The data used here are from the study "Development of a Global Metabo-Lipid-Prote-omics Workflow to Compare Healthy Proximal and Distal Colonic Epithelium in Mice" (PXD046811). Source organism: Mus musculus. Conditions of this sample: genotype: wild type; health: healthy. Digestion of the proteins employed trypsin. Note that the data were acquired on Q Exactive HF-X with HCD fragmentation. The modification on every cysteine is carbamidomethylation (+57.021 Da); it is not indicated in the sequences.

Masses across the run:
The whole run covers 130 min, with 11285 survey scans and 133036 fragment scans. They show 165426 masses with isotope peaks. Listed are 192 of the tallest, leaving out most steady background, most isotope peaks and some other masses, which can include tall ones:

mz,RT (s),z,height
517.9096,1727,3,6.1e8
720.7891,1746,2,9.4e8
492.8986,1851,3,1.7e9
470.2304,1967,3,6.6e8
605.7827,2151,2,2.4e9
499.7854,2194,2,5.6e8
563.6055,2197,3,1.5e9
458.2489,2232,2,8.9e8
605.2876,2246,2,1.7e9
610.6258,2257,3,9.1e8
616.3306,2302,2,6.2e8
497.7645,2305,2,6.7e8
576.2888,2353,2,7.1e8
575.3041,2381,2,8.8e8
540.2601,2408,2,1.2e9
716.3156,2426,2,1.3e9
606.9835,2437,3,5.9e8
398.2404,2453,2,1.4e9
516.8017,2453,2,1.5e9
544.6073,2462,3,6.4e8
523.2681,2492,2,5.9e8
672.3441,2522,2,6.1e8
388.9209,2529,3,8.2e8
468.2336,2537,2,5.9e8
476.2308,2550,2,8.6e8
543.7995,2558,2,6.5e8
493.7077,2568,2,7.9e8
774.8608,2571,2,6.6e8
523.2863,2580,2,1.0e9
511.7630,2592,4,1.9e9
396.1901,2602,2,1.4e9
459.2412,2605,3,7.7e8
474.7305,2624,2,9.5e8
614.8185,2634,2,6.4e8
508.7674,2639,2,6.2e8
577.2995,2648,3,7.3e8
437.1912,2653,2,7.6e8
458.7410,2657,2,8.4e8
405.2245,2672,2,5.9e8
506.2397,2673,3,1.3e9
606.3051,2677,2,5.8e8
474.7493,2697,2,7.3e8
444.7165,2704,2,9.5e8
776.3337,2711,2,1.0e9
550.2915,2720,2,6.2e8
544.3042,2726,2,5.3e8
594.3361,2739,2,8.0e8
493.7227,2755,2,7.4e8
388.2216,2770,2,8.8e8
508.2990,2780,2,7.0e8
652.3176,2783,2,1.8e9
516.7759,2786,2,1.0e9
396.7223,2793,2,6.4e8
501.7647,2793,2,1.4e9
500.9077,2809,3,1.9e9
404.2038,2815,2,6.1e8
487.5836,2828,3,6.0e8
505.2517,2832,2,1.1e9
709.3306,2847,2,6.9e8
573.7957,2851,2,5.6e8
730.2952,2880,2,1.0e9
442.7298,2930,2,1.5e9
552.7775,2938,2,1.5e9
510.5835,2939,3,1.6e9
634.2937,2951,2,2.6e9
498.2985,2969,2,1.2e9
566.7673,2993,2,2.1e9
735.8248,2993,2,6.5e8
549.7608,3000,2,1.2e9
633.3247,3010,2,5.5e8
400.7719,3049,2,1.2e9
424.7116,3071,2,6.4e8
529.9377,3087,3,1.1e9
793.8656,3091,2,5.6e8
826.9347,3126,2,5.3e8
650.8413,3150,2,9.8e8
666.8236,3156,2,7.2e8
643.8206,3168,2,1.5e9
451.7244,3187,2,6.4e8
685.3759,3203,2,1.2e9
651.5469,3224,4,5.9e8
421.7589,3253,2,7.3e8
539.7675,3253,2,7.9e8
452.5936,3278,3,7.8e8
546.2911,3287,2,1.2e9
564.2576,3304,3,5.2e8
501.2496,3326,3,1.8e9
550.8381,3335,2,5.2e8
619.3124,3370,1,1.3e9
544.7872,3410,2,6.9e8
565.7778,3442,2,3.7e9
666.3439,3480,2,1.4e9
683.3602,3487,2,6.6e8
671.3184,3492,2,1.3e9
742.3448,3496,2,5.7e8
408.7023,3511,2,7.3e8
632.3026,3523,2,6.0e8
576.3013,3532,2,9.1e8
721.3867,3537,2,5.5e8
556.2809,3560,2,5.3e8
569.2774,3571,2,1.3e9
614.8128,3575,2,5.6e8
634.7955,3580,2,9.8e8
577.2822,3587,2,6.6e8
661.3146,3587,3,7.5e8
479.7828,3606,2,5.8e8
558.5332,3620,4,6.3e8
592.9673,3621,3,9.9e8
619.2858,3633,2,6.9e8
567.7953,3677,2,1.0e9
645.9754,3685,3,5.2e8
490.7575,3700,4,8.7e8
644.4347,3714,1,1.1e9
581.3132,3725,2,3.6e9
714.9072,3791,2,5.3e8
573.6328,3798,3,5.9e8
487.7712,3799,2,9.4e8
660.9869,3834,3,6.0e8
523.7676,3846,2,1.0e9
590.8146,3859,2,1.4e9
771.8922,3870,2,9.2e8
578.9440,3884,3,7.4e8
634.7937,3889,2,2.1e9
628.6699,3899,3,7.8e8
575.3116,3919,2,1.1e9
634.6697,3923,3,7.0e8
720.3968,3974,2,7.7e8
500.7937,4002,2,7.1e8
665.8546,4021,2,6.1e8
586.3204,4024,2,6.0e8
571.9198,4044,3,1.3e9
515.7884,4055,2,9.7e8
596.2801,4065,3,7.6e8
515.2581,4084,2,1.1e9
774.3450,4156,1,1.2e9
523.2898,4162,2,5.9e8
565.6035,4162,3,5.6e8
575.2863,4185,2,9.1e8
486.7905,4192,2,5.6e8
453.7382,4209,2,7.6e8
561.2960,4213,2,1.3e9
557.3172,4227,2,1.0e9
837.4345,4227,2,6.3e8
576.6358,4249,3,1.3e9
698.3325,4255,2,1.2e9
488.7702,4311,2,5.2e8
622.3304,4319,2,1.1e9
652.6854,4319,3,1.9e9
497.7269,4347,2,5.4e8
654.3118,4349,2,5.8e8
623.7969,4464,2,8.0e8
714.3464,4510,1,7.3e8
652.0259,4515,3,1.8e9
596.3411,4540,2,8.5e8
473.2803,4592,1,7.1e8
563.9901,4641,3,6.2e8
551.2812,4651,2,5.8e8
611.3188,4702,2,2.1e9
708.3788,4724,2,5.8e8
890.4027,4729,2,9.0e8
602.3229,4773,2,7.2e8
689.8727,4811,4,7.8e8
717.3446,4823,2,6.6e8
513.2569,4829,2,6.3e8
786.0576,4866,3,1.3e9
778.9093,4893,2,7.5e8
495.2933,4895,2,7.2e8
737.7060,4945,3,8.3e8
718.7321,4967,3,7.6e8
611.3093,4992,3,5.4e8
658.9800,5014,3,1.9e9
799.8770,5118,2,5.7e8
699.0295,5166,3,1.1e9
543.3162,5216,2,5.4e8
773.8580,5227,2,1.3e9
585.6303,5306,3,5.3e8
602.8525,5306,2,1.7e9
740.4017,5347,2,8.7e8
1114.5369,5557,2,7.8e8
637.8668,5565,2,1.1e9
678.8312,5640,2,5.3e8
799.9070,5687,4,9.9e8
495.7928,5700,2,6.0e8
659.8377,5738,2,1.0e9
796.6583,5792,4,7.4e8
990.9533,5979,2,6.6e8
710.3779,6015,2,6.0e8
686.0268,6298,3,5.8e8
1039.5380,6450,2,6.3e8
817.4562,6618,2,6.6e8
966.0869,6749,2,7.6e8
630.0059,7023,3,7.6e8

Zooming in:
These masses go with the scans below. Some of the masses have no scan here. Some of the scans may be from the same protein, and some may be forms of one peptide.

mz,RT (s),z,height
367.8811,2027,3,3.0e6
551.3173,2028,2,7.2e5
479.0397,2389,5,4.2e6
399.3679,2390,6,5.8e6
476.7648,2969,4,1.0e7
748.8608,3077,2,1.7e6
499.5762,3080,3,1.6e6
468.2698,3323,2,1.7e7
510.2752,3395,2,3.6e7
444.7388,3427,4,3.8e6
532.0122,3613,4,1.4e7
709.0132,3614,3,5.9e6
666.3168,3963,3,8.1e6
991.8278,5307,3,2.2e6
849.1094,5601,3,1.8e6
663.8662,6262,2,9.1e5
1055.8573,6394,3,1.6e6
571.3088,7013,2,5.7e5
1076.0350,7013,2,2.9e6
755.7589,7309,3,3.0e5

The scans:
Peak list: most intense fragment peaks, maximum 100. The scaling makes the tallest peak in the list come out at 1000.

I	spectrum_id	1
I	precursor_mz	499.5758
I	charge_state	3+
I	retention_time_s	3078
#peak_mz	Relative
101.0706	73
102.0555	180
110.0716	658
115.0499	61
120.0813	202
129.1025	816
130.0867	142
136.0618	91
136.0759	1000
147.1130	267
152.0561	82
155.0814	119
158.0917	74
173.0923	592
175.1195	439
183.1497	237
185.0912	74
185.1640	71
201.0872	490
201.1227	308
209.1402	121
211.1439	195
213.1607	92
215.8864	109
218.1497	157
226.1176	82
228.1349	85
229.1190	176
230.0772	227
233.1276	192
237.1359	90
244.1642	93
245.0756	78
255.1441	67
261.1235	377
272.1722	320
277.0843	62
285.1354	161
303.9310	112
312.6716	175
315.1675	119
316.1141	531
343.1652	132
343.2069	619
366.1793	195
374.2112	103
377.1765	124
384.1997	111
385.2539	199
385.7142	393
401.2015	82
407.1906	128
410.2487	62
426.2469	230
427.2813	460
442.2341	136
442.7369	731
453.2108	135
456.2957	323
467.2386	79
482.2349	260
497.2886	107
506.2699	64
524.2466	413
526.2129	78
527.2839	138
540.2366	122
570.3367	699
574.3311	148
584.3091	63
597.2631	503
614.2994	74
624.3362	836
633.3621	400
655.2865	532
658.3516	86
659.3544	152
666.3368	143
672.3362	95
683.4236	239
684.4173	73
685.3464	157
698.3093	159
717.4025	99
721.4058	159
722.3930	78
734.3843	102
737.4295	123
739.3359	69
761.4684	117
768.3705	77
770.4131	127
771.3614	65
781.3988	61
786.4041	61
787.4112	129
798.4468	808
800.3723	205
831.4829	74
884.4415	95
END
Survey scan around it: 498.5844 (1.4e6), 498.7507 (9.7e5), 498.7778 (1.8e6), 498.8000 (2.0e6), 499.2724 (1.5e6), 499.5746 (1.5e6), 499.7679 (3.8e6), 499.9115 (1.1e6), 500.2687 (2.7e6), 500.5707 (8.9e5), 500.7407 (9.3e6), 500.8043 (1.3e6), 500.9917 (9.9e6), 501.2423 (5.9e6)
Fragment matches:
175.12 → y1 +R
377.18 → y3 +SD
540.24 → y4 +Y
597.26 → y5 +G
698.31 → y6 +T
285.14 → b2 +HF
384.20 → b3 +V
497.29 → b4 +I
584.31 → b5 +S
158.09 → y1-17
781.40 → b7-18
110.07 → imm(H)
120.08 → imm(F)
136.08 → imm(Y)
Possible sequences: {"HFVISNTTGYSDR": 0.99}
Source protein: Protein farnesyltransferase/geranylgeranyltransferase type-1 subunit alpha (Fnta, Q61239)
Probable second peptide in the scan: GGDLMAYDR, charge 2, m/z 499.23; its peaks: b2 115.05, b3 230.08, y3 453.21, y4 524.25, y5 655.29, y6 768.37

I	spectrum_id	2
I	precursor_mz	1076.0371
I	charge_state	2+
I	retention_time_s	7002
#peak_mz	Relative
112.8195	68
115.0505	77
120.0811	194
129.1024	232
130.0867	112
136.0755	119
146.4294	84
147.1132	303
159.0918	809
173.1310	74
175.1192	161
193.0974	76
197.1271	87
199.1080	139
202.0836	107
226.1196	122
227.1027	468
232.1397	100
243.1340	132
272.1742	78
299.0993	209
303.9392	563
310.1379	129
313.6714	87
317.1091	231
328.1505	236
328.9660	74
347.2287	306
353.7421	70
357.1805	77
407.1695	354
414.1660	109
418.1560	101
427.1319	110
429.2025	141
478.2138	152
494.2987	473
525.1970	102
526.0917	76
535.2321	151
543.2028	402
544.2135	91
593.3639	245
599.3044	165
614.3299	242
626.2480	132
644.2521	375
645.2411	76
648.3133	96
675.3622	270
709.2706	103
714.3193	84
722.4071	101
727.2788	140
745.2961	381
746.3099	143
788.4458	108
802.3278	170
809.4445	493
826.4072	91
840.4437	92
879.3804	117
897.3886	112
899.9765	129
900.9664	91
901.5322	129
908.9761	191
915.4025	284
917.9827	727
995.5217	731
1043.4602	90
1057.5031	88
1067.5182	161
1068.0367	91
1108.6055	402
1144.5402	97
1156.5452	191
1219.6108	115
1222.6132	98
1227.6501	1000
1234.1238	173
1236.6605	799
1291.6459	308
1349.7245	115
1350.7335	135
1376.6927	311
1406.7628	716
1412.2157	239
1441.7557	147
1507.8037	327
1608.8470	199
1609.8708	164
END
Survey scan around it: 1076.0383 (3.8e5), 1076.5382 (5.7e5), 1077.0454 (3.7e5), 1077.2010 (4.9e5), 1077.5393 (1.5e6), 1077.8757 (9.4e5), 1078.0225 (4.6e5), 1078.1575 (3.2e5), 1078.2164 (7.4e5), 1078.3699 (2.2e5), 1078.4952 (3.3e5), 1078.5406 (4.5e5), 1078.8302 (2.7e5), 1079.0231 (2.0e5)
Fragment matches:
147.11 → y1 +K
347.23 → y3 +TV
494.30 → y4 +F
593.36 → y5 +V
722.41 → y6 +E
809.44 → y7 +S
995.52 → y8 +W
1108.61 → y9 +I
1236.66 → y10 +Q
1349.72 → y11 +I
1406.76 → y12 +G
1507.80 → y13 +T
1608.85 → y14 +T
917.98 → y16^2 +PE
115.05 → b2 +GG
202.08 → b3 +S
317.11 → b4 +D
414.17 → b5 +P
543.20 → b6 +E
644.25 → b7 +T
745.30 → b8 +T
802.33 → b9 +G
915.40 → b10 +I
1043.46 → b11 +Q
1156.55 → b12 +I
129.10 → y1-18
130.09 → y1-17
908.98 → y16-18^2
299.10 → b4-18
525.20 → b6-18
626.25 → b7-18
727.28 → b8-18
897.39 → b10-18
1067.52 → precursor-17^2
199.11 → internal PE-28
227.10 → internal PE
310.14 → internal PET-18
328.15 → internal PET
599.30 → internal PETTGI
120.08 → imm(F)
159.09 → imm(W)
1350.73 → y11 M+1
Possible sequences: {"GGSDPETTGIQIWSEVFTVK": 0.99}
Source protein: Atlastin-3 (Atl3, Q91YH5)

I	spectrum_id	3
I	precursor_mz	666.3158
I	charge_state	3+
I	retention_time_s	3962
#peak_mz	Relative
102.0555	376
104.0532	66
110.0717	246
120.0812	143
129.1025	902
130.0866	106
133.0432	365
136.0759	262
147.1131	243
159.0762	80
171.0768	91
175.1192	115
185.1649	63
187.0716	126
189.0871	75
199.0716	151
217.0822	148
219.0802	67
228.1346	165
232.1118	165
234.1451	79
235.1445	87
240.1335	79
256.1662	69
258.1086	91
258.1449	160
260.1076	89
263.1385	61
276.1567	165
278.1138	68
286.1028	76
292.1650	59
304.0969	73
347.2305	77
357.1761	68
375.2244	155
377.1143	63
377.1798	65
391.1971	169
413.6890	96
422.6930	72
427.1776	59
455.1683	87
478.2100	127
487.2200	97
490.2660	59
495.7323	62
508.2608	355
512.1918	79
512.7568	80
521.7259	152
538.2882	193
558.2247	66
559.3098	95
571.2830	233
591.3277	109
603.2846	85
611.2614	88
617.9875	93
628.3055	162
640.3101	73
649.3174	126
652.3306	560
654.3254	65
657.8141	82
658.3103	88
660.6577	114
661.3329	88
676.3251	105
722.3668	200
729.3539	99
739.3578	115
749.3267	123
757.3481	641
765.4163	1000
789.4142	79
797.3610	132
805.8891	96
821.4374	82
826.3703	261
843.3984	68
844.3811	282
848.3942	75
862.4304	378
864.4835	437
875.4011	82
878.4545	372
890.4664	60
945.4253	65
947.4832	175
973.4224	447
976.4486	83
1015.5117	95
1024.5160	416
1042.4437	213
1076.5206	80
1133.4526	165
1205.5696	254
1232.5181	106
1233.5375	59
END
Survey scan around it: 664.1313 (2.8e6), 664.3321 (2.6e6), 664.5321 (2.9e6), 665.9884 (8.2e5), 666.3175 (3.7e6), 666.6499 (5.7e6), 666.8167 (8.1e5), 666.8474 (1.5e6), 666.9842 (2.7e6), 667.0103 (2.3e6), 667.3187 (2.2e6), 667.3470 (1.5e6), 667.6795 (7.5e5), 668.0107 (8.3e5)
Fragment matches:
147.11 → y1 +K
276.16 → y2 +E
375.22 → y3 +V
538.29 → y4 +Y
652.33 → y5 +N
765.42 → y6 +I
864.48 → y7 +V
1024.52 → y8 +C
512.76 → y8^2
571.28 → b5
628.31 → b6 +G
757.35 → b7 +E
844.38 → b8 +S
422.69 → b8^2
973.42 → b9 +E
487.22 → b9^2
1133.45 → b10 +C
1232.52 → b11 +V
129.10 → y1-18
130.09 → y1-17
258.14 → y2-18
826.37 → b8-18
413.69 → b8-18^2
478.21 → b9-18^2
558.22 → b10-18^2
729.35 → a7
945.43 → a9
159.08 → internal GE-28
187.07 → internal GE
189.09 → internal ES-28
199.07 → internal ES-18
217.08 → internal ES
228.13 → internal IN
232.11 → internal CV-28
235.14 → internal YV-28
260.11 → internal CV
263.14 → internal YV
278.11 → internal NY
377.11 → internal SEC
377.18 → internal NYV
391.20 → internal INY
490.27 → internal VINY
102.06 → imm(E)
133.04 → imm(C(cam))
136.08 → imm(Y)
Possible sequences: {"LRGEDGESECVINYVEK": 0.99}
Source protein: Cytosolic 10-formyltetrahydrofolate dehydrogenase (Aldh1l1, Q8R0Y6)

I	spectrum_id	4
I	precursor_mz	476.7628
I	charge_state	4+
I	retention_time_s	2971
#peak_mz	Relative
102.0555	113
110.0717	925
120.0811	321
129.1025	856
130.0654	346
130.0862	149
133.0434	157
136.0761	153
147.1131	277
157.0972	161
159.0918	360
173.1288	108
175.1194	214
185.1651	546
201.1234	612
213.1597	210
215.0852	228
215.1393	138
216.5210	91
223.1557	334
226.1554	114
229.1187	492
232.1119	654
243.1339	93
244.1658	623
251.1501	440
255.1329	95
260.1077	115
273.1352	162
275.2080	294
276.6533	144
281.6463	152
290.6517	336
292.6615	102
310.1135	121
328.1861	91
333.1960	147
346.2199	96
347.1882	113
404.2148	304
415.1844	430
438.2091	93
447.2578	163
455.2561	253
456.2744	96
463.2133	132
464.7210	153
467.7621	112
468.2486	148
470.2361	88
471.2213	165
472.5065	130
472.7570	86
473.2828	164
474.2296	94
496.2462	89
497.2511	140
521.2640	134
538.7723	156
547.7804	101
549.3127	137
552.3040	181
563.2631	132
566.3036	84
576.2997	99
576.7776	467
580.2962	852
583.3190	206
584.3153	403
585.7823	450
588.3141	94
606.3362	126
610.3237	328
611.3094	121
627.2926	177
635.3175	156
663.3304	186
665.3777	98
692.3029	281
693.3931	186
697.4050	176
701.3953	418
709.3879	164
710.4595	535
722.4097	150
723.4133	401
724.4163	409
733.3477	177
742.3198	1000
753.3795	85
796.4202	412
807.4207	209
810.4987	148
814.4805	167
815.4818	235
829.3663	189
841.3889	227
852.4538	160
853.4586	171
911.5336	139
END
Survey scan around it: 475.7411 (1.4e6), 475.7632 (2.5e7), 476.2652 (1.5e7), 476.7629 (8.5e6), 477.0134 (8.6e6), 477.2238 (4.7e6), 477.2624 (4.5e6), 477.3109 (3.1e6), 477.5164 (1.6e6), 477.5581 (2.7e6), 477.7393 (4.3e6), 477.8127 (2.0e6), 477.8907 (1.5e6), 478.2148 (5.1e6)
Fragment matches:
147.11 → y1 +K
275.21 → y2 +K
447.26 → y4 +GD
584.32 → y5 +H
292.66 → y5^2
697.41 → y6 +I
911.53 → y8 +TL
456.27 → y8^2
549.31 → y9^2 +W
606.34 → y10^2 +N
255.13 → b5^2
580.30 → b6 +A
290.65 → b6^2
807.42 → b8 +IN
404.21 → b8^2
497.25 → b9^2 +W
547.78 → b10^2 +T
129.10 → y1-18
130.09 → y1-17
566.30 → y5-18
563.26 → b6-17
281.65 → b6-18^2
538.77 → b10-18^2
552.30 → a6
472.51 → precursor-17^4
310.11 → internal HGD
438.21 → internal HGDK
110.07 → imm(H)
159.09 → imm(W)
472.76 → precursor-17^4 M+1
Possible sequences: {"HRGASAINWTLIHGDKK": 0.99}
Source protein: Cytosolic 10-formyltetrahydrofolate dehydrogenase (Aldh1l1, Q8R0Y6)
Probable second peptide in the scan: HLLDGIQR, charge 2, m/z 476.27; its peaks: y1 175.12, b2 251.15, y4 473.28, y5 588.31, y6 701.40, y7 814.48

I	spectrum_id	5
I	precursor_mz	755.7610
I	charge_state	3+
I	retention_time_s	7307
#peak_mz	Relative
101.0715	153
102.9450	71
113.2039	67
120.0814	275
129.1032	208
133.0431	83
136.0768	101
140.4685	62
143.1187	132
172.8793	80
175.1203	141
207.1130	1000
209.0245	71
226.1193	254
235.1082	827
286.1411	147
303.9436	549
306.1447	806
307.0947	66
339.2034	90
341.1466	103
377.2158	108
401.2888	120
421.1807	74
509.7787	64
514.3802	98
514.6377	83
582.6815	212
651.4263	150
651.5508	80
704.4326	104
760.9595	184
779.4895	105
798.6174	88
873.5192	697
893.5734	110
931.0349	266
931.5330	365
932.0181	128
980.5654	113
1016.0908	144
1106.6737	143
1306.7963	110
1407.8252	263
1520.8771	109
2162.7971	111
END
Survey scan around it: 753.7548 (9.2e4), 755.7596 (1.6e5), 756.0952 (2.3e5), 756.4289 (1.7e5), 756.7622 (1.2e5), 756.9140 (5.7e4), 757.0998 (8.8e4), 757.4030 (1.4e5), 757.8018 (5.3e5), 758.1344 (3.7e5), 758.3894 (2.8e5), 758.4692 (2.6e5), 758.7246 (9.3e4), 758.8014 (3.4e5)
Fragment matches:
175.12 → y1 +R
401.29 → y3 +LI
514.38 → y4 +I
651.43 → y5 +H
779.49 → y6 +Q
1106.67 → y9 +DVL
1306.80 → y11 +SL
1407.83 → y12 +T
704.43 → y12^2
760.96 → y13^2 +I
873.52 → y15^2 +PQ
931.03 → y16^2 +D
980.57 → y17^2 +V
1016.09 → y18^2 +A
235.11 → b2 +SF
306.14 → b3 +A
207.11 → a2
226.12 → internal PQ
286.14 → internal AVD
339.20 → internal PQI
341.15 → internal DPQ
101.07 → imm(Q)
120.08 → imm(F)
931.53 → y16^2 M+1
Possible sequences: {"SFAVDPQITSLDVLQHILIR": 0.99}
Source protein: TBC1 domain family member 25 (Tbc1d25, A1A5B6)

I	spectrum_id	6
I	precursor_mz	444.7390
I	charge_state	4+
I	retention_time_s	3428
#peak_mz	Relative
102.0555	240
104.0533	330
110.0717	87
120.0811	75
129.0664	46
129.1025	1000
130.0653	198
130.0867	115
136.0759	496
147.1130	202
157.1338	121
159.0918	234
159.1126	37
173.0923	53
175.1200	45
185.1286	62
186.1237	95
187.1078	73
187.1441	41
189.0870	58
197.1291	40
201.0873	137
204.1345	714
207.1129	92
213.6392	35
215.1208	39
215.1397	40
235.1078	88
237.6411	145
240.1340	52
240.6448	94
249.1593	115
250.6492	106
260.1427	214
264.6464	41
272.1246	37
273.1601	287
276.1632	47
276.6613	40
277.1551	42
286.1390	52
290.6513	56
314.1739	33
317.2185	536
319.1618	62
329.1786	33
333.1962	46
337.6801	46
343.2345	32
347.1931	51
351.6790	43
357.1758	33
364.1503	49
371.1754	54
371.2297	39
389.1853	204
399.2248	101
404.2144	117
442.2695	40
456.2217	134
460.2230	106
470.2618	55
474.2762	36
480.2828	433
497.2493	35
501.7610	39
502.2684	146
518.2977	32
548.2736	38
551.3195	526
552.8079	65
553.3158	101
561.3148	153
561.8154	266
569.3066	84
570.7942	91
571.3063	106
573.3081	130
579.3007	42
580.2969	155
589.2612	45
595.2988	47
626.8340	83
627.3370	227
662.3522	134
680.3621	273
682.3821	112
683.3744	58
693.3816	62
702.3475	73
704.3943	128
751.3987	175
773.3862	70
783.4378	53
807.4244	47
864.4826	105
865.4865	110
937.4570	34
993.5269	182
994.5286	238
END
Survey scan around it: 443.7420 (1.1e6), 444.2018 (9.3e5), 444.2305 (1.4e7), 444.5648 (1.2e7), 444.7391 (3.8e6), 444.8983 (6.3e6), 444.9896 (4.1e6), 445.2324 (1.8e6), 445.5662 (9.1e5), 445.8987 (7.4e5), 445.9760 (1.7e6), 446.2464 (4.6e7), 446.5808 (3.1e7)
Against scan 4, the neutral mass is about 128.10 Da lighter. Shared peaks include that scan's b6, b6^2, b8, b8^2, b9^2 and y1. Shifted by that mass: scan 4's y4 to 319.16 (y3 here), y5 to 456.22 (y4 here), y6 to 569.31 (y5 here), y8 to 783.44 (y7 here).
Fragment matches:
147.11 → y1 +K
319.16 → y3 +GD
456.22 → y4 +H
569.31 → y5 +I
682.38 → y6 +L
783.44 → y7 +T
580.30 → b6
290.65 → b6^2
693.38 → b7 +I
347.19 → b7^2
807.42 → b8 +N
404.21 → b8^2
497.25 → b9^2 +W
129.10 → y1-18
130.09 → y1-17
110.07 → imm(H)
159.09 → imm(W)
Possible sequences: {"HRGASAINWTLIHGDK": 0.80, "HRGASAINWTLIHDGK": 0.05}
The order of two neighbouring residues is in doubt.
Source protein: Cytosolic 10-formyltetrahydrofolate dehydrogenase (Aldh1l1, Q8R0Y6), if the peptide is right

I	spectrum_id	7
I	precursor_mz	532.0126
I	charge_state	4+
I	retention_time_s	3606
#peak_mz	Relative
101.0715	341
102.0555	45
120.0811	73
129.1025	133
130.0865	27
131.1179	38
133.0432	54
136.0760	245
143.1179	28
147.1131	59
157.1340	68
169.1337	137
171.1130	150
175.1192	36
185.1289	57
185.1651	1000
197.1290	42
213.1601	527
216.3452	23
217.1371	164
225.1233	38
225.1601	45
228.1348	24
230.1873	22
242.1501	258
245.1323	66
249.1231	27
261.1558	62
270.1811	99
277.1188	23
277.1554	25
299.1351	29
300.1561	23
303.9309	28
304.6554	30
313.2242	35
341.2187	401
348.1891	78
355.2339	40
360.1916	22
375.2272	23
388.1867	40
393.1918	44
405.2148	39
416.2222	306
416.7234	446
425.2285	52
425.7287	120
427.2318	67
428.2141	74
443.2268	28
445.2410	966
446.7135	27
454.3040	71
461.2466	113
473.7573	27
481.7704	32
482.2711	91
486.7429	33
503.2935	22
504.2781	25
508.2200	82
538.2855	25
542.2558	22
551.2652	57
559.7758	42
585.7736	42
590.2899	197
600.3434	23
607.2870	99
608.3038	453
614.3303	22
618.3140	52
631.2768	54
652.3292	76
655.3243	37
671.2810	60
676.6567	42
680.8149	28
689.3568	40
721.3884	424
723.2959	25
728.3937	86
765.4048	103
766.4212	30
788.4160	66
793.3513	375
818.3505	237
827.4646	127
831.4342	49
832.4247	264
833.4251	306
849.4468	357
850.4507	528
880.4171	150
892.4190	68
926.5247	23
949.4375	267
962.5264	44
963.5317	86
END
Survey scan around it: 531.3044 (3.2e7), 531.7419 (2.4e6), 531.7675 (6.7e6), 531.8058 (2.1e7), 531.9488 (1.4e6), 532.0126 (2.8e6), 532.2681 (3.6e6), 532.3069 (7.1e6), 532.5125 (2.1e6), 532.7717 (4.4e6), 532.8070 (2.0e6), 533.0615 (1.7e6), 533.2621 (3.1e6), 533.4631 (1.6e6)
Against scan 3, this peptide measures about 128.10 Da heavier. Recurring here: that scan's y1, y3, y4, y5 and y6. Shifted by that mass, divided by the ion's charge: scan 3's b8^2 to 486.74 (b9^2 here), b9^2 to 551.27 (b10^2 here).
Fragment matches:
147.11 → y1 +K
375.23 → y3 +VE
538.29 → y4 +Y
652.33 → y5 +N
765.40 → y6 +I
443.23 → b8^2
486.74 → b9^2 +S
551.27 → b10^2 +E
631.28 → b11^2 +C
680.81 → b12^2 +V
129.10 → y1-18
130.09 → y1-17
225.16 → b2-17
542.26 → b10-18^2
102.06 → imm(E)
133.04 → imm(C(cam))
136.08 → imm(Y)
Possible sequences: {"KLRGEDGESECVINYVEK": 0.90}
Source protein: Cytosolic 10-formyltetrahydrofolate dehydrogenase (Aldh1l1, Q8R0Y6)
Probable second peptide in the scan: IGVADVDMSR, charge 2, m/z 531.77; its peaks: b2 171.11, y1 175.12, b3 270.18, b4 341.22, y3 393.19, y4 508.22, y5 607.29, y7 793.35, y8 892.42, y9 949.44

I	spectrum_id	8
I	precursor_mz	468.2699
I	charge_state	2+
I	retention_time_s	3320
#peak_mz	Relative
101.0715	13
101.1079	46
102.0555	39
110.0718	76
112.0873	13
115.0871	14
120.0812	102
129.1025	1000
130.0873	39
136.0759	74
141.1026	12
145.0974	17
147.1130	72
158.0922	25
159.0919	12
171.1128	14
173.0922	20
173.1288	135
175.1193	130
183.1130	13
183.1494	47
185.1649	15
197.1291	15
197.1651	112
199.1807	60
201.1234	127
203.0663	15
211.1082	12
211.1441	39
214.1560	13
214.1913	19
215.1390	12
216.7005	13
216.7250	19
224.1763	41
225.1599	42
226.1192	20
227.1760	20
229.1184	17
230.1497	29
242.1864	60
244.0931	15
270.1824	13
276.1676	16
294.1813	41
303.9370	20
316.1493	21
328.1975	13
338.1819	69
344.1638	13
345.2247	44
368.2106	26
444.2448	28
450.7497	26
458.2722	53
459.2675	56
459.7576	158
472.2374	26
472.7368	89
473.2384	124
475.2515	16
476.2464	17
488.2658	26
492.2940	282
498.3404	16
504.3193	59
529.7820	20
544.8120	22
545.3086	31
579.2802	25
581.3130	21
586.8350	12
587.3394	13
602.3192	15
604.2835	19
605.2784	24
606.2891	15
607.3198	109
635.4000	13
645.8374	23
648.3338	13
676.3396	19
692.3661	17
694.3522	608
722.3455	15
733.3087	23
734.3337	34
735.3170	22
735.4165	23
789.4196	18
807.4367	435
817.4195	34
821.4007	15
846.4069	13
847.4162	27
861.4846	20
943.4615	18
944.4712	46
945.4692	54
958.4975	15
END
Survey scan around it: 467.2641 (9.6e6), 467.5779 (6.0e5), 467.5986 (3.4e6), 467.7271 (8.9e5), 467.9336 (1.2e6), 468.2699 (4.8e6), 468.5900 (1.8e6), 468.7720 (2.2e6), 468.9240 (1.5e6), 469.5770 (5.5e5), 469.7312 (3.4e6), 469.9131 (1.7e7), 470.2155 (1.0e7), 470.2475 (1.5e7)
Fragment matches:
175.12 → y1 +R
345.22 → y3 +GI
492.29 → y4 +F
607.32 → y5 +D
694.35 → y6 +S
807.44 → y7 +L
242.19 → b2 +KL
444.24 → b4 +SD
648.33 → b6 +FG
158.09 → y1-17
328.20 → y3-17
676.34 → y6-18
789.42 → y7-18
224.18 → b2-18
225.16 → b2-17
101.11 → a1
214.19 → a2
459.27 → precursor-18^2
459.76 → precursor-17^2
316.15 → internal LSD
112.09 → imm(R-17)
120.08 → imm(F)
Possible sequences: {"KLSDFGIR": 0.99}
Source protein: SUMO-activating enzyme subunit 2 (Uba2, Q9Z1F9)

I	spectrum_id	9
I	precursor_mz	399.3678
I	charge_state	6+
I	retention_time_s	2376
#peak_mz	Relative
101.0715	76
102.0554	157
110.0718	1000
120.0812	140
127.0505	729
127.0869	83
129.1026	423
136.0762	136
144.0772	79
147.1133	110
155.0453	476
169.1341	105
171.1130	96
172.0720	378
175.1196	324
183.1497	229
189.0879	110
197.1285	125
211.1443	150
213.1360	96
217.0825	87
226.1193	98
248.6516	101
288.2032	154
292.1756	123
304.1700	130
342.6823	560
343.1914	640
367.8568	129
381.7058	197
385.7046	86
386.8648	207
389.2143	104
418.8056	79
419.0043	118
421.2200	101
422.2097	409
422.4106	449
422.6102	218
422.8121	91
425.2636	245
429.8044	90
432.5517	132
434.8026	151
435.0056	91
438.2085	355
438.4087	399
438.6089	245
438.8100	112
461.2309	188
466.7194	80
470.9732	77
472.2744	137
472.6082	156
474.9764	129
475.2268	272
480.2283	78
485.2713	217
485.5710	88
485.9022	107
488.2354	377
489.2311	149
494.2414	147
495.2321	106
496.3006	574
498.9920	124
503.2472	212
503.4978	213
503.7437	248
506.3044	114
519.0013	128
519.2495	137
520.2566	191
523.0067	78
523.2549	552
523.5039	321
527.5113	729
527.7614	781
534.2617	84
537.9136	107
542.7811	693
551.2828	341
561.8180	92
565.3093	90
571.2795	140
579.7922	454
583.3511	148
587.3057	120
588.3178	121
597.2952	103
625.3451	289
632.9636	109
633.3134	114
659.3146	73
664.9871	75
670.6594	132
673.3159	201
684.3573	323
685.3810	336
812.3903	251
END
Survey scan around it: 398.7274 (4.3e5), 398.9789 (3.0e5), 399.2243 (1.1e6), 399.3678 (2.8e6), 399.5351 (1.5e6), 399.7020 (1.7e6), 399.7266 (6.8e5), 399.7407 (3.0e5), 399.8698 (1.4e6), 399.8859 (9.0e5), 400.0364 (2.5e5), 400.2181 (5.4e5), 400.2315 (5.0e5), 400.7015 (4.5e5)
Fragment matches:
175.12 → y1 +R
288.20 → y2 +L
425.26 → y3 +H
213.14 → y3^2
496.30 → y4 +A
248.65 → y4^2
625.35 → y5 +E
381.71 → y6^2 +H
551.28 → y9^2 +PQN
367.86 → y9^3
579.79 → y10^2 +G
386.86 → y10^3
432.55 → y11^3 +H
632.96 → y16^3
670.66 → y17^3 +L
171.11 → b2 +IG
304.17 → y5-18^2
494.24 → y8-17^2
571.28 → y10-17^2
101.07 → imm(Q)
102.06 → imm(E)
110.07 → imm(H)
Possible sequences: {"IGNPLDRDTNHGPQNHEAHLR": 0.99}
Source protein: Cytosolic 10-formyltetrahydrofolate dehydrogenase (Aldh1l1, Q8R0Y6)

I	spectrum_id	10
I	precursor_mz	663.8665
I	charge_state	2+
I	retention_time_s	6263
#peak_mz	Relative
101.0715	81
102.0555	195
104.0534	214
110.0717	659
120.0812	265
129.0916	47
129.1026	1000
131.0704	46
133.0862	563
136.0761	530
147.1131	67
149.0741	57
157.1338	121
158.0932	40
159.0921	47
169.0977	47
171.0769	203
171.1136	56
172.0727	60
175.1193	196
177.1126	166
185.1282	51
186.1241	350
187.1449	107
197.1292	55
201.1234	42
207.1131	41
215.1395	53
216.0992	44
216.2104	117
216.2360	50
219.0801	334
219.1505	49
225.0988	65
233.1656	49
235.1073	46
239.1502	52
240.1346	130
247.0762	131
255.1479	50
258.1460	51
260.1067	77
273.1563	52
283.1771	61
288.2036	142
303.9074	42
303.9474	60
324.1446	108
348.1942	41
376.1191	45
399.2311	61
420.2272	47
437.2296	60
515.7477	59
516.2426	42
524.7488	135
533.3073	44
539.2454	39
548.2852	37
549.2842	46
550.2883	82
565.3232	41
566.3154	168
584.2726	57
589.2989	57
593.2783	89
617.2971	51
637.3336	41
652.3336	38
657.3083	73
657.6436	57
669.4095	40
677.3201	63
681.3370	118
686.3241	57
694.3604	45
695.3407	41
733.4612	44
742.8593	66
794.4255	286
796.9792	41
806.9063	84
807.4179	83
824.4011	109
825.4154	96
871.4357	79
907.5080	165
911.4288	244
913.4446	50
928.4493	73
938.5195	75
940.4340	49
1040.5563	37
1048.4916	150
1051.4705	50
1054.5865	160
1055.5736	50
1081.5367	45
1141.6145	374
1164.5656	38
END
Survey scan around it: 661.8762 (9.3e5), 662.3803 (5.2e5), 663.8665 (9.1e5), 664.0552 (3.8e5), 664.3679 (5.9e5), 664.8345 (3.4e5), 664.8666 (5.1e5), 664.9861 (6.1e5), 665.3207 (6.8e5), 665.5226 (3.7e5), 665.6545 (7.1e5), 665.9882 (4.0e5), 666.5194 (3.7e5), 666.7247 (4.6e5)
Fragment matches:
175.12 → y1 +R
288.20 → y2 +L
566.32 → y4 +FM
681.34 → y5 +D
794.43 → y6 +L
907.51 → y7 +I
1054.59 → y8 +F
1141.61 → y9 +S
186.12 → b2 +GK
273.16 → b3 +S
420.23 → b4 +F
533.31 → b5 +I
158.09 → y1-17
549.28 → y4-17
169.10 → b2-17
255.15 → b3-18
348.19 → internal SFI
104.05 → imm(M)
120.08 → imm(F)
Possible sequences: {"GKSFILDFMLR": 0.70, "GKSFLLDFMLR": 0.30}
Leucine and isoleucine cannot be told apart here.
Source protein: Atlastin-3 (Atl3, Q91YH5) (or a close relative)

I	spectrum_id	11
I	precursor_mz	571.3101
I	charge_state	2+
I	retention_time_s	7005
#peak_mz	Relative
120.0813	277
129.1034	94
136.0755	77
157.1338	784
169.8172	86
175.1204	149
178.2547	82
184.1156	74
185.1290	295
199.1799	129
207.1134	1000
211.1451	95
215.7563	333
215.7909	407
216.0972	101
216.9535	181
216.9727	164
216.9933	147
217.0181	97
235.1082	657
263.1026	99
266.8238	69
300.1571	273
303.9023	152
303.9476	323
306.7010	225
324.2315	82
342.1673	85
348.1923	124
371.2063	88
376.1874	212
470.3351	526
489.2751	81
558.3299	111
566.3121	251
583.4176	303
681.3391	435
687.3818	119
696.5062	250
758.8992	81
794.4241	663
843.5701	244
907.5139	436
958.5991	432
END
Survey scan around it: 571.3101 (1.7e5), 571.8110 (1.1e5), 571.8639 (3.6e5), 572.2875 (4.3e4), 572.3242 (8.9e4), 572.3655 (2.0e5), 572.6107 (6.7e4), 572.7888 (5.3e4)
Fragment matches:
175.12 → y1 +R
566.31 → y4 +FML
681.34 → y5 +D
794.42 → y6 +L
907.51 → y7 +I
235.11 → b2 +SF
348.19 → b3 +I
207.11 → a2
376.19 → internal LDF
489.28 → internal FILD
120.08 → imm(F)
Possible sequences: {"SFILDFMLR": 0.70, "SFLLDFMLR": 0.30}
Leucine and isoleucine cannot be told apart here.
Source protein: Atlastin-3 (Atl3, Q91YH5) (or a close relative)
Probable second peptide in the scan: ALDFILPLIK, charge 2, m/z 571.86; its peaks: b2 185.13, b3 300.16, y4 470.34, y5 583.42, y6 696.51, y7 843.57, y8 958.60

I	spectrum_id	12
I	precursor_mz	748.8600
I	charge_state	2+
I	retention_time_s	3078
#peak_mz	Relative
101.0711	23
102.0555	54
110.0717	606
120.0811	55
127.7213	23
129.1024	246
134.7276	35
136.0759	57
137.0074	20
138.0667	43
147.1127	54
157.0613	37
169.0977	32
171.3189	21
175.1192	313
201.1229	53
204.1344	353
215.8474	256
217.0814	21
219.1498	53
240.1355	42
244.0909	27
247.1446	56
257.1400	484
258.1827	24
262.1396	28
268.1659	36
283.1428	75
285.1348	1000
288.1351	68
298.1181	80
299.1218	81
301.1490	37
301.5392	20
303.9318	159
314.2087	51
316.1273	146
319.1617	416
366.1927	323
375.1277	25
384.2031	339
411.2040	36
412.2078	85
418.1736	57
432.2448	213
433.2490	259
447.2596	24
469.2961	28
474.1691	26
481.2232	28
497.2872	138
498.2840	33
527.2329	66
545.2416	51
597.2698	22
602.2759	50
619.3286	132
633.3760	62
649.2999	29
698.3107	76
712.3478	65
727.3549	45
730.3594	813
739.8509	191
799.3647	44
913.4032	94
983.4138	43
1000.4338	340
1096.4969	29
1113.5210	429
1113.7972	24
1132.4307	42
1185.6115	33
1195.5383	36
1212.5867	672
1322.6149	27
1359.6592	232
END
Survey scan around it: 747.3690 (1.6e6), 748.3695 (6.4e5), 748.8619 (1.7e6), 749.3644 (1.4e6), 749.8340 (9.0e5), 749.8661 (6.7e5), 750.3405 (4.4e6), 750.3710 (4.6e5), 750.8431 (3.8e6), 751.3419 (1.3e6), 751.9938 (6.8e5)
The same neutral mass as scan 1, in a different charge state and at about the same time. Shared peaks include that scan's b2, b3, b4, y1, y5 and y6.
Fragment matches:
175.12 → y1 +R
597.27 → y5
698.31 → y6 +T
799.36 → y7 +T
913.40 → y8 +N
1000.43 → y9 +S
1113.52 → y10 +I
1212.59 → y11 +V
1359.66 → y12 +F
285.13 → b2 +HF
384.20 → b3 +V
497.29 → b4 +I
1322.61 → b12
983.41 → y9-17
1096.50 → y10-17
366.19 → b3-18
257.14 → a2
469.30 → a4
739.85 → precursor-18^2
201.12 → internal IS
219.15 → internal FV-28
247.14 → internal FV
447.26 → internal FVIS
110.07 → imm(H)
120.08 → imm(F)
136.08 → imm(Y)
Possible sequences: {"HFVISNTTGYSDR": 0.99}
Source protein: Protein farnesyltransferase/geranylgeranyltransferase type-1 subunit alpha (Fnta, Q61239)

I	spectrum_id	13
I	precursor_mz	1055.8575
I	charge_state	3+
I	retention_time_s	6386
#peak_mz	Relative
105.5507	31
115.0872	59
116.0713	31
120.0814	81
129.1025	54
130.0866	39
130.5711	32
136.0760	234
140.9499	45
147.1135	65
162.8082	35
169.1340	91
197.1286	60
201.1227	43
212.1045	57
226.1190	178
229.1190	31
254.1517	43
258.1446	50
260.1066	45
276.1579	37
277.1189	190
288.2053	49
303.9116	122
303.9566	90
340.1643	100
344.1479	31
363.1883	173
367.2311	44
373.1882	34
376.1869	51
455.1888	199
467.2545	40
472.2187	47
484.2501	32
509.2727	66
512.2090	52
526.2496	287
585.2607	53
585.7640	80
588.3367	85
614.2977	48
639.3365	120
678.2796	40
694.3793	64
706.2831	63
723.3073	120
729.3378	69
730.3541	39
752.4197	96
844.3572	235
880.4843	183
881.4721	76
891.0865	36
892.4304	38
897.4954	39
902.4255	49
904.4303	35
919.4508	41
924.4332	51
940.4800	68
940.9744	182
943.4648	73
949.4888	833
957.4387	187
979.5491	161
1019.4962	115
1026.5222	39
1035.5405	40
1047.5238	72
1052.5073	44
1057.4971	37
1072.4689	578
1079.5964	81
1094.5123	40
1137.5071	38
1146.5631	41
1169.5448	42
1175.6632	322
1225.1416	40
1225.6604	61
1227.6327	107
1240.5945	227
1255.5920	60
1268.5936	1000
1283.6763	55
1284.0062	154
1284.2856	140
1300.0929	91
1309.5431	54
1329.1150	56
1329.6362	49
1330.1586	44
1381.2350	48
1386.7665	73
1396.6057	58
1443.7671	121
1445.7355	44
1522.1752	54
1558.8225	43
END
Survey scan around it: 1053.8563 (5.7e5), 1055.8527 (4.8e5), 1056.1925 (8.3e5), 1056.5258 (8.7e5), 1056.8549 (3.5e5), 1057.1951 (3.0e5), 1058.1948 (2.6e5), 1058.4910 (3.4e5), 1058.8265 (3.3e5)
Fragment matches:
147.11 → y1 +K
276.16 → y2 +E
363.19 → y3 +S
526.25 → y4 +Y
639.34 → y5 +I
752.42 → y6 +I
880.48 → y7 +Q
979.55 → y8 +V
1175.66 → y10 +PV
588.34 → y10^2
1386.77 → y12 +PN
1443.77 → y13 +G
1558.82 → y14 +D
949.49 → y17^2 +PQN
472.22 → b4
729.34 → b6 +WA
844.36 → b7 +D
957.44 → b8 +I
1072.47 → b9 +D
1169.54 → b10 +P
585.26 → b10^2
1268.59 → b11 +V
129.10 → y1-18
130.09 → y1-17
258.14 → y2-18
892.43 → y16-17^2
940.48 → y17-18^2
940.97 → y17-17^2
455.19 → b4-17
1255.59 → b23-17^2
1240.59 → a11
169.13 → internal PV-28
197.13 → internal PV
201.12 → internal DI-28
212.10 → internal PN
226.12 → internal PQ
229.12 → internal DI
340.16 → internal PQN
344.15 → internal DID
512.21 → internal PQNDG
136.08 → imm(Y)
Possible sequences: {"DRAEWADIDPVPQNDGPNPVVQIIYSEK": 0.99}
Source protein: Protein farnesyltransferase/geranylgeranyltransferase type-1 subunit alpha (Fnta, Q61239)

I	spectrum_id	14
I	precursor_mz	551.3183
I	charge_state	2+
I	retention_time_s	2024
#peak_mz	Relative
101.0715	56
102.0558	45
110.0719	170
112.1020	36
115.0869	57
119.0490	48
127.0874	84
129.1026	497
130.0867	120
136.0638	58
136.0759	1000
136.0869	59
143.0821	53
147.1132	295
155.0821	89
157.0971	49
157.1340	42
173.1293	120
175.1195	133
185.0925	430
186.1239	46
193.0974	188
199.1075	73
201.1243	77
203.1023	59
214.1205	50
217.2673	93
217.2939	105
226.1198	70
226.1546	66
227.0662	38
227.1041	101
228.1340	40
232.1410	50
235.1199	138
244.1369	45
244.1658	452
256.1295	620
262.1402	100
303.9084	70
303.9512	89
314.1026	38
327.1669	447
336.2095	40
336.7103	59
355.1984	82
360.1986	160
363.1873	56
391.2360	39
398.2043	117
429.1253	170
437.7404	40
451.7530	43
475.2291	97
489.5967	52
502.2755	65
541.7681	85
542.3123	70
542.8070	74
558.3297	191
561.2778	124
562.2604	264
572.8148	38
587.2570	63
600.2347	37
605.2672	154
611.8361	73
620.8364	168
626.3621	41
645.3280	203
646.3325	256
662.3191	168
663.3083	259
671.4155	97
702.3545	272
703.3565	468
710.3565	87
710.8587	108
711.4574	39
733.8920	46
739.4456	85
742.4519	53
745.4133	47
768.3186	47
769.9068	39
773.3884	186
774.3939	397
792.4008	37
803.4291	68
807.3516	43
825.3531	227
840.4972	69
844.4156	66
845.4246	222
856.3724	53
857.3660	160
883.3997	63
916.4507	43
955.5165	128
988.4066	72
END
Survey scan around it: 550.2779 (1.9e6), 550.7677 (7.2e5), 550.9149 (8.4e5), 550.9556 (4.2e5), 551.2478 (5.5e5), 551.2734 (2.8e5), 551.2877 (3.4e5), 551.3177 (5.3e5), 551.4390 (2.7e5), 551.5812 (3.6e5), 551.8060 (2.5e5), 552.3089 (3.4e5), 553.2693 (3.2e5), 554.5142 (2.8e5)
Fragment matches:
147.11 → y1 +K
262.14 → y2 +D
363.19 → y3 +T
745.41 → y7
201.12 → b2 +LS
626.36 → b6
739.45 → b7 +I
840.50 → b8 +T
955.52 → b9 +D
129.10 → y1-18
130.09 → y1-17
173.13 → a2
711.46 → a7
542.31 → precursor-18^2
542.81 → precursor-17^2
Possible sequences: {"LSRPATITDK": 0.90}
Source protein: Plasminogen (Plg, P20918)

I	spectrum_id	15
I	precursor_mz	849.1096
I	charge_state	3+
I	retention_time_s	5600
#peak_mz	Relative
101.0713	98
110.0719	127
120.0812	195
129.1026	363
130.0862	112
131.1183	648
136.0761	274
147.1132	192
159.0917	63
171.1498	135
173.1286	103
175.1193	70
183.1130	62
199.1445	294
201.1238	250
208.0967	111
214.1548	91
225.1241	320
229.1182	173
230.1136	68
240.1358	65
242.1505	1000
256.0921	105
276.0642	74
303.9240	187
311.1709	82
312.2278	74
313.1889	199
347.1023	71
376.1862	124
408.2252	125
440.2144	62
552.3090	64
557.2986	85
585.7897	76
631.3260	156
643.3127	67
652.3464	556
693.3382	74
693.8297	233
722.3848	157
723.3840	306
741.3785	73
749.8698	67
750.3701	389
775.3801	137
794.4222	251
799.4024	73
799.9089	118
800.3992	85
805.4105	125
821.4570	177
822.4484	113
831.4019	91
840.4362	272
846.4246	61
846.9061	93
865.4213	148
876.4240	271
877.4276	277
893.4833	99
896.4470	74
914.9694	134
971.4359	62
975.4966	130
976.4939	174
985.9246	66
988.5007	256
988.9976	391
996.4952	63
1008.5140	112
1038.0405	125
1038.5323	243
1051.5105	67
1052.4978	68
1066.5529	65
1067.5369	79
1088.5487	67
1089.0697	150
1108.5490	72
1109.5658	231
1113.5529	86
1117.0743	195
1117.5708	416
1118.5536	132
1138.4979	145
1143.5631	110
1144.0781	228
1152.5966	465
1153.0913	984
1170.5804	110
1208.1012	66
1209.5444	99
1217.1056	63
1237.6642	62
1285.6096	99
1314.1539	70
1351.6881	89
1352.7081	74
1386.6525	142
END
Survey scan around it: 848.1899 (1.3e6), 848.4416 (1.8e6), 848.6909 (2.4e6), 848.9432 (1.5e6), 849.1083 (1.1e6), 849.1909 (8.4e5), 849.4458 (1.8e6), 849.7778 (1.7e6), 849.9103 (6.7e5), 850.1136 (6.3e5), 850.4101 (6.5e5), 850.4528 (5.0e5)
Fragment matches:
147.11 → y1 +K
408.23 → y4 +GGF
652.35 → y6 +PF
723.38 → y7 +A
794.42 → y8 +A
893.48 → y9 +V
1008.51 → y10 +D
1109.57 → y11 +T
1237.66 → y12 +K
1351.69 → y13 +N
865.42 → y16^2 +NTY
914.97 → y17^2 +V
988.50 → y18^2 +F
1038.04 → y19^2 +V
1088.55 → y20^2 +T
1117.07 → y21^2 +G
1152.60 → y22^2 +A
242.15 → b2 +LQ
313.19 → b3 +A
129.10 → y1-18
130.09 → y1-17
799.40 → y15-18^2
799.91 → y15-17^2
1108.55 → y21-17^2
1144.08 → y22-17^2
1208.10 → y23-17^2
225.12 → b2-17
552.31 → b6-18
1089.07 → b21-18^2
1117.57 → b22-18^2
214.15 → a2
173.13 → internal TV-28
183.11 → internal TV-18
201.12 → internal TV
230.11 → internal AGT
240.14 → internal AAP
101.07 → imm(Q)
120.08 → imm(F)
136.08 → imm(Y)
989.00 → y18^2 M+1
1153.09 → y22^2 M+1
Possible sequences: {"LQAGTVFVNTYNKTDVAAPFGGFK": 0.99}
Source protein: Cytosolic 10-formyltetrahydrofolate dehydrogenase (Aldh1l1, Q8R0Y6)

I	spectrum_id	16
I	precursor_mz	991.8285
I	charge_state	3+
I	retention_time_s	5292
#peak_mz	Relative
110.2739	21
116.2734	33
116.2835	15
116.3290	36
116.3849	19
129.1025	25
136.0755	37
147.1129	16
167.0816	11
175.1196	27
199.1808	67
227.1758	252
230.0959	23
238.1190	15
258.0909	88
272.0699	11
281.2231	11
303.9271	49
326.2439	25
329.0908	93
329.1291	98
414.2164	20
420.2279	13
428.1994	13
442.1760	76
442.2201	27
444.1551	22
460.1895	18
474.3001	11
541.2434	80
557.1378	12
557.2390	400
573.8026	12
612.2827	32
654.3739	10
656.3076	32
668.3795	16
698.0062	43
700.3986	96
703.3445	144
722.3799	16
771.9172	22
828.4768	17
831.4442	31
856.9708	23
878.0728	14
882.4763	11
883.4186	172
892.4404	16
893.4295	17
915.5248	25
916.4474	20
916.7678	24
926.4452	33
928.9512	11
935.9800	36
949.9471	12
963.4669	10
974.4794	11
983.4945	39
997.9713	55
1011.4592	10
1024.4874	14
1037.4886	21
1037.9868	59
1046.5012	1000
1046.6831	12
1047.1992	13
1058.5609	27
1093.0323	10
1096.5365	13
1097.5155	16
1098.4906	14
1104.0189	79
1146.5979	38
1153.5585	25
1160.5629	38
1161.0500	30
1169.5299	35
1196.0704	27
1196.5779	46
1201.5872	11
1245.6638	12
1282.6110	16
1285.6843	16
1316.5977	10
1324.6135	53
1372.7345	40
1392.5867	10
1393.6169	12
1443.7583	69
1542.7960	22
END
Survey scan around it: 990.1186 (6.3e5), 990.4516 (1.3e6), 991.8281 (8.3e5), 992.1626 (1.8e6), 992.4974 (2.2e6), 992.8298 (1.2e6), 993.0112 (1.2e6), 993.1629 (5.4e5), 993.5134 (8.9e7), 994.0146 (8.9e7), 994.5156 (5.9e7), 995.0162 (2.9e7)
Fragment matches:
175.12 → y1 +R
474.30 → y4 +VTV
700.40 → y6 +PE
915.52 → y8 +SK
1146.60 → y10 +CA
573.80 → y10^2
1245.66 → y11 +V
892.44 → y15^2
997.97 → y17^2 +PN
1046.50 → y18^2 +P
1104.02 → y19^2 +D
1160.56 → y20^2 +L
1196.07 → y21^2 +A
1324.61 → y23^2 +PC
227.18 → b2 +LL
326.24 → b3 +V
654.37 → b6 +PCA
882.48 → b8 +LD
883.42 → y15-18^2
1037.49 → y18-18^2
1037.99 → y18-17^2
1058.56 → b10-18
199.18 → a2
230.10 → internal PC-28
258.09 → internal PC
329.13 → internal PCA
428.20 → internal VPCA
460.19 → internal CALD
557.24 → internal PCALD
136.08 → imm(Y)
1196.58 → y21^2 M+1
Possible sequences: {"LLVPCALDPPNTNCYVCASKPEVTVR": 0.99}
Source protein: SUMO-activating enzyme subunit 2 (Uba2, Q9Z1F9)

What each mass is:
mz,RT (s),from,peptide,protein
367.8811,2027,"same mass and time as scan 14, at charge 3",LSRPATITDK,Plg
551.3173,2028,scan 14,LSRPATITDK,Plg
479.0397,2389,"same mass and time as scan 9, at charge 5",IGNPLDRDTNHGPQNHEAHLR,Aldh1l1
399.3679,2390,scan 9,IGNPLDRDTNHGPQNHEAHLR,Aldh1l1
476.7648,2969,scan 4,HRGASAINWTLIHGDKK,Aldh1l1
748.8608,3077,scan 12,HFVISNTTGYSDR,Fnta
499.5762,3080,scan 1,HFVISNTTGYSDR,Fnta
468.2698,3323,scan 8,KLSDFGIR,Uba2
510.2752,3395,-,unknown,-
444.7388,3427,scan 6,HRGASAINWTLIHGDK (uncertain),"Aldh1l1, if the peptide is right"
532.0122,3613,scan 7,KLRGEDGESECVINYVEK,Aldh1l1
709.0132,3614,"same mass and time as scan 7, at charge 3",KLRGEDGESECVINYVEK,Aldh1l1
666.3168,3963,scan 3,LRGEDGESECVINYVEK,Aldh1l1
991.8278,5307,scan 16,LLVPCALDPPNTNCYVCASKPEVTVR,Uba2
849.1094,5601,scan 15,LQAGTVFVNTYNKTDVAAPFGGFK,Aldh1l1
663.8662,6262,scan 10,GKSFILDFMLR (I or L uncertain),Atl3 (or a close relative)
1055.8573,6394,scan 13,DRAEWADIDPVPQNDGPNPVVQIIYSEK,Fnta
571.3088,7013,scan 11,SFILDFMLR (I or L uncertain),Atl3 (or a close relative)
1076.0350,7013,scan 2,GGSDPETTGIQIWSEVFTVK,Atl3
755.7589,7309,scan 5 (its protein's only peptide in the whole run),SFAVDPQITSLDVLQHILIR,Tbc1d25 (rests on one peptide)

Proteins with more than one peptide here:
- Scans 1, 12 and 13: 2 peptides of Protein farnesyltransferase/geranylgeranyltransferase type-1 subunit alpha (Fnta, Q61239). These scans cover residues 68-95 and 241-253 of its 377 residues.
- Scans 2, 10 and 11: 3 peptides of Atlastin-3 (Atl3, Q91YH5). These scans cover residues 72-82 and 110-129 of its 541 residues. 2 of the peptides could also come from a close relative.
- Scans 3, 4, 7, 9 and 15: 5 peptides of Cytosolic 10-formyltetrahydrofolate dehydrogenase (Aldh1l1, Q8R0Y6). These scans cover residues 113-129, 394-411, 736-756 and 853-876 of its 902 residues. Scan 6 may belong here too.
- Scans 8 and 16: 2 peptides of SUMO-activating enzyme subunit 2 (Uba2, Q9Z1F9). These scans cover residues 426-451 and 503-510 of its 638 residues.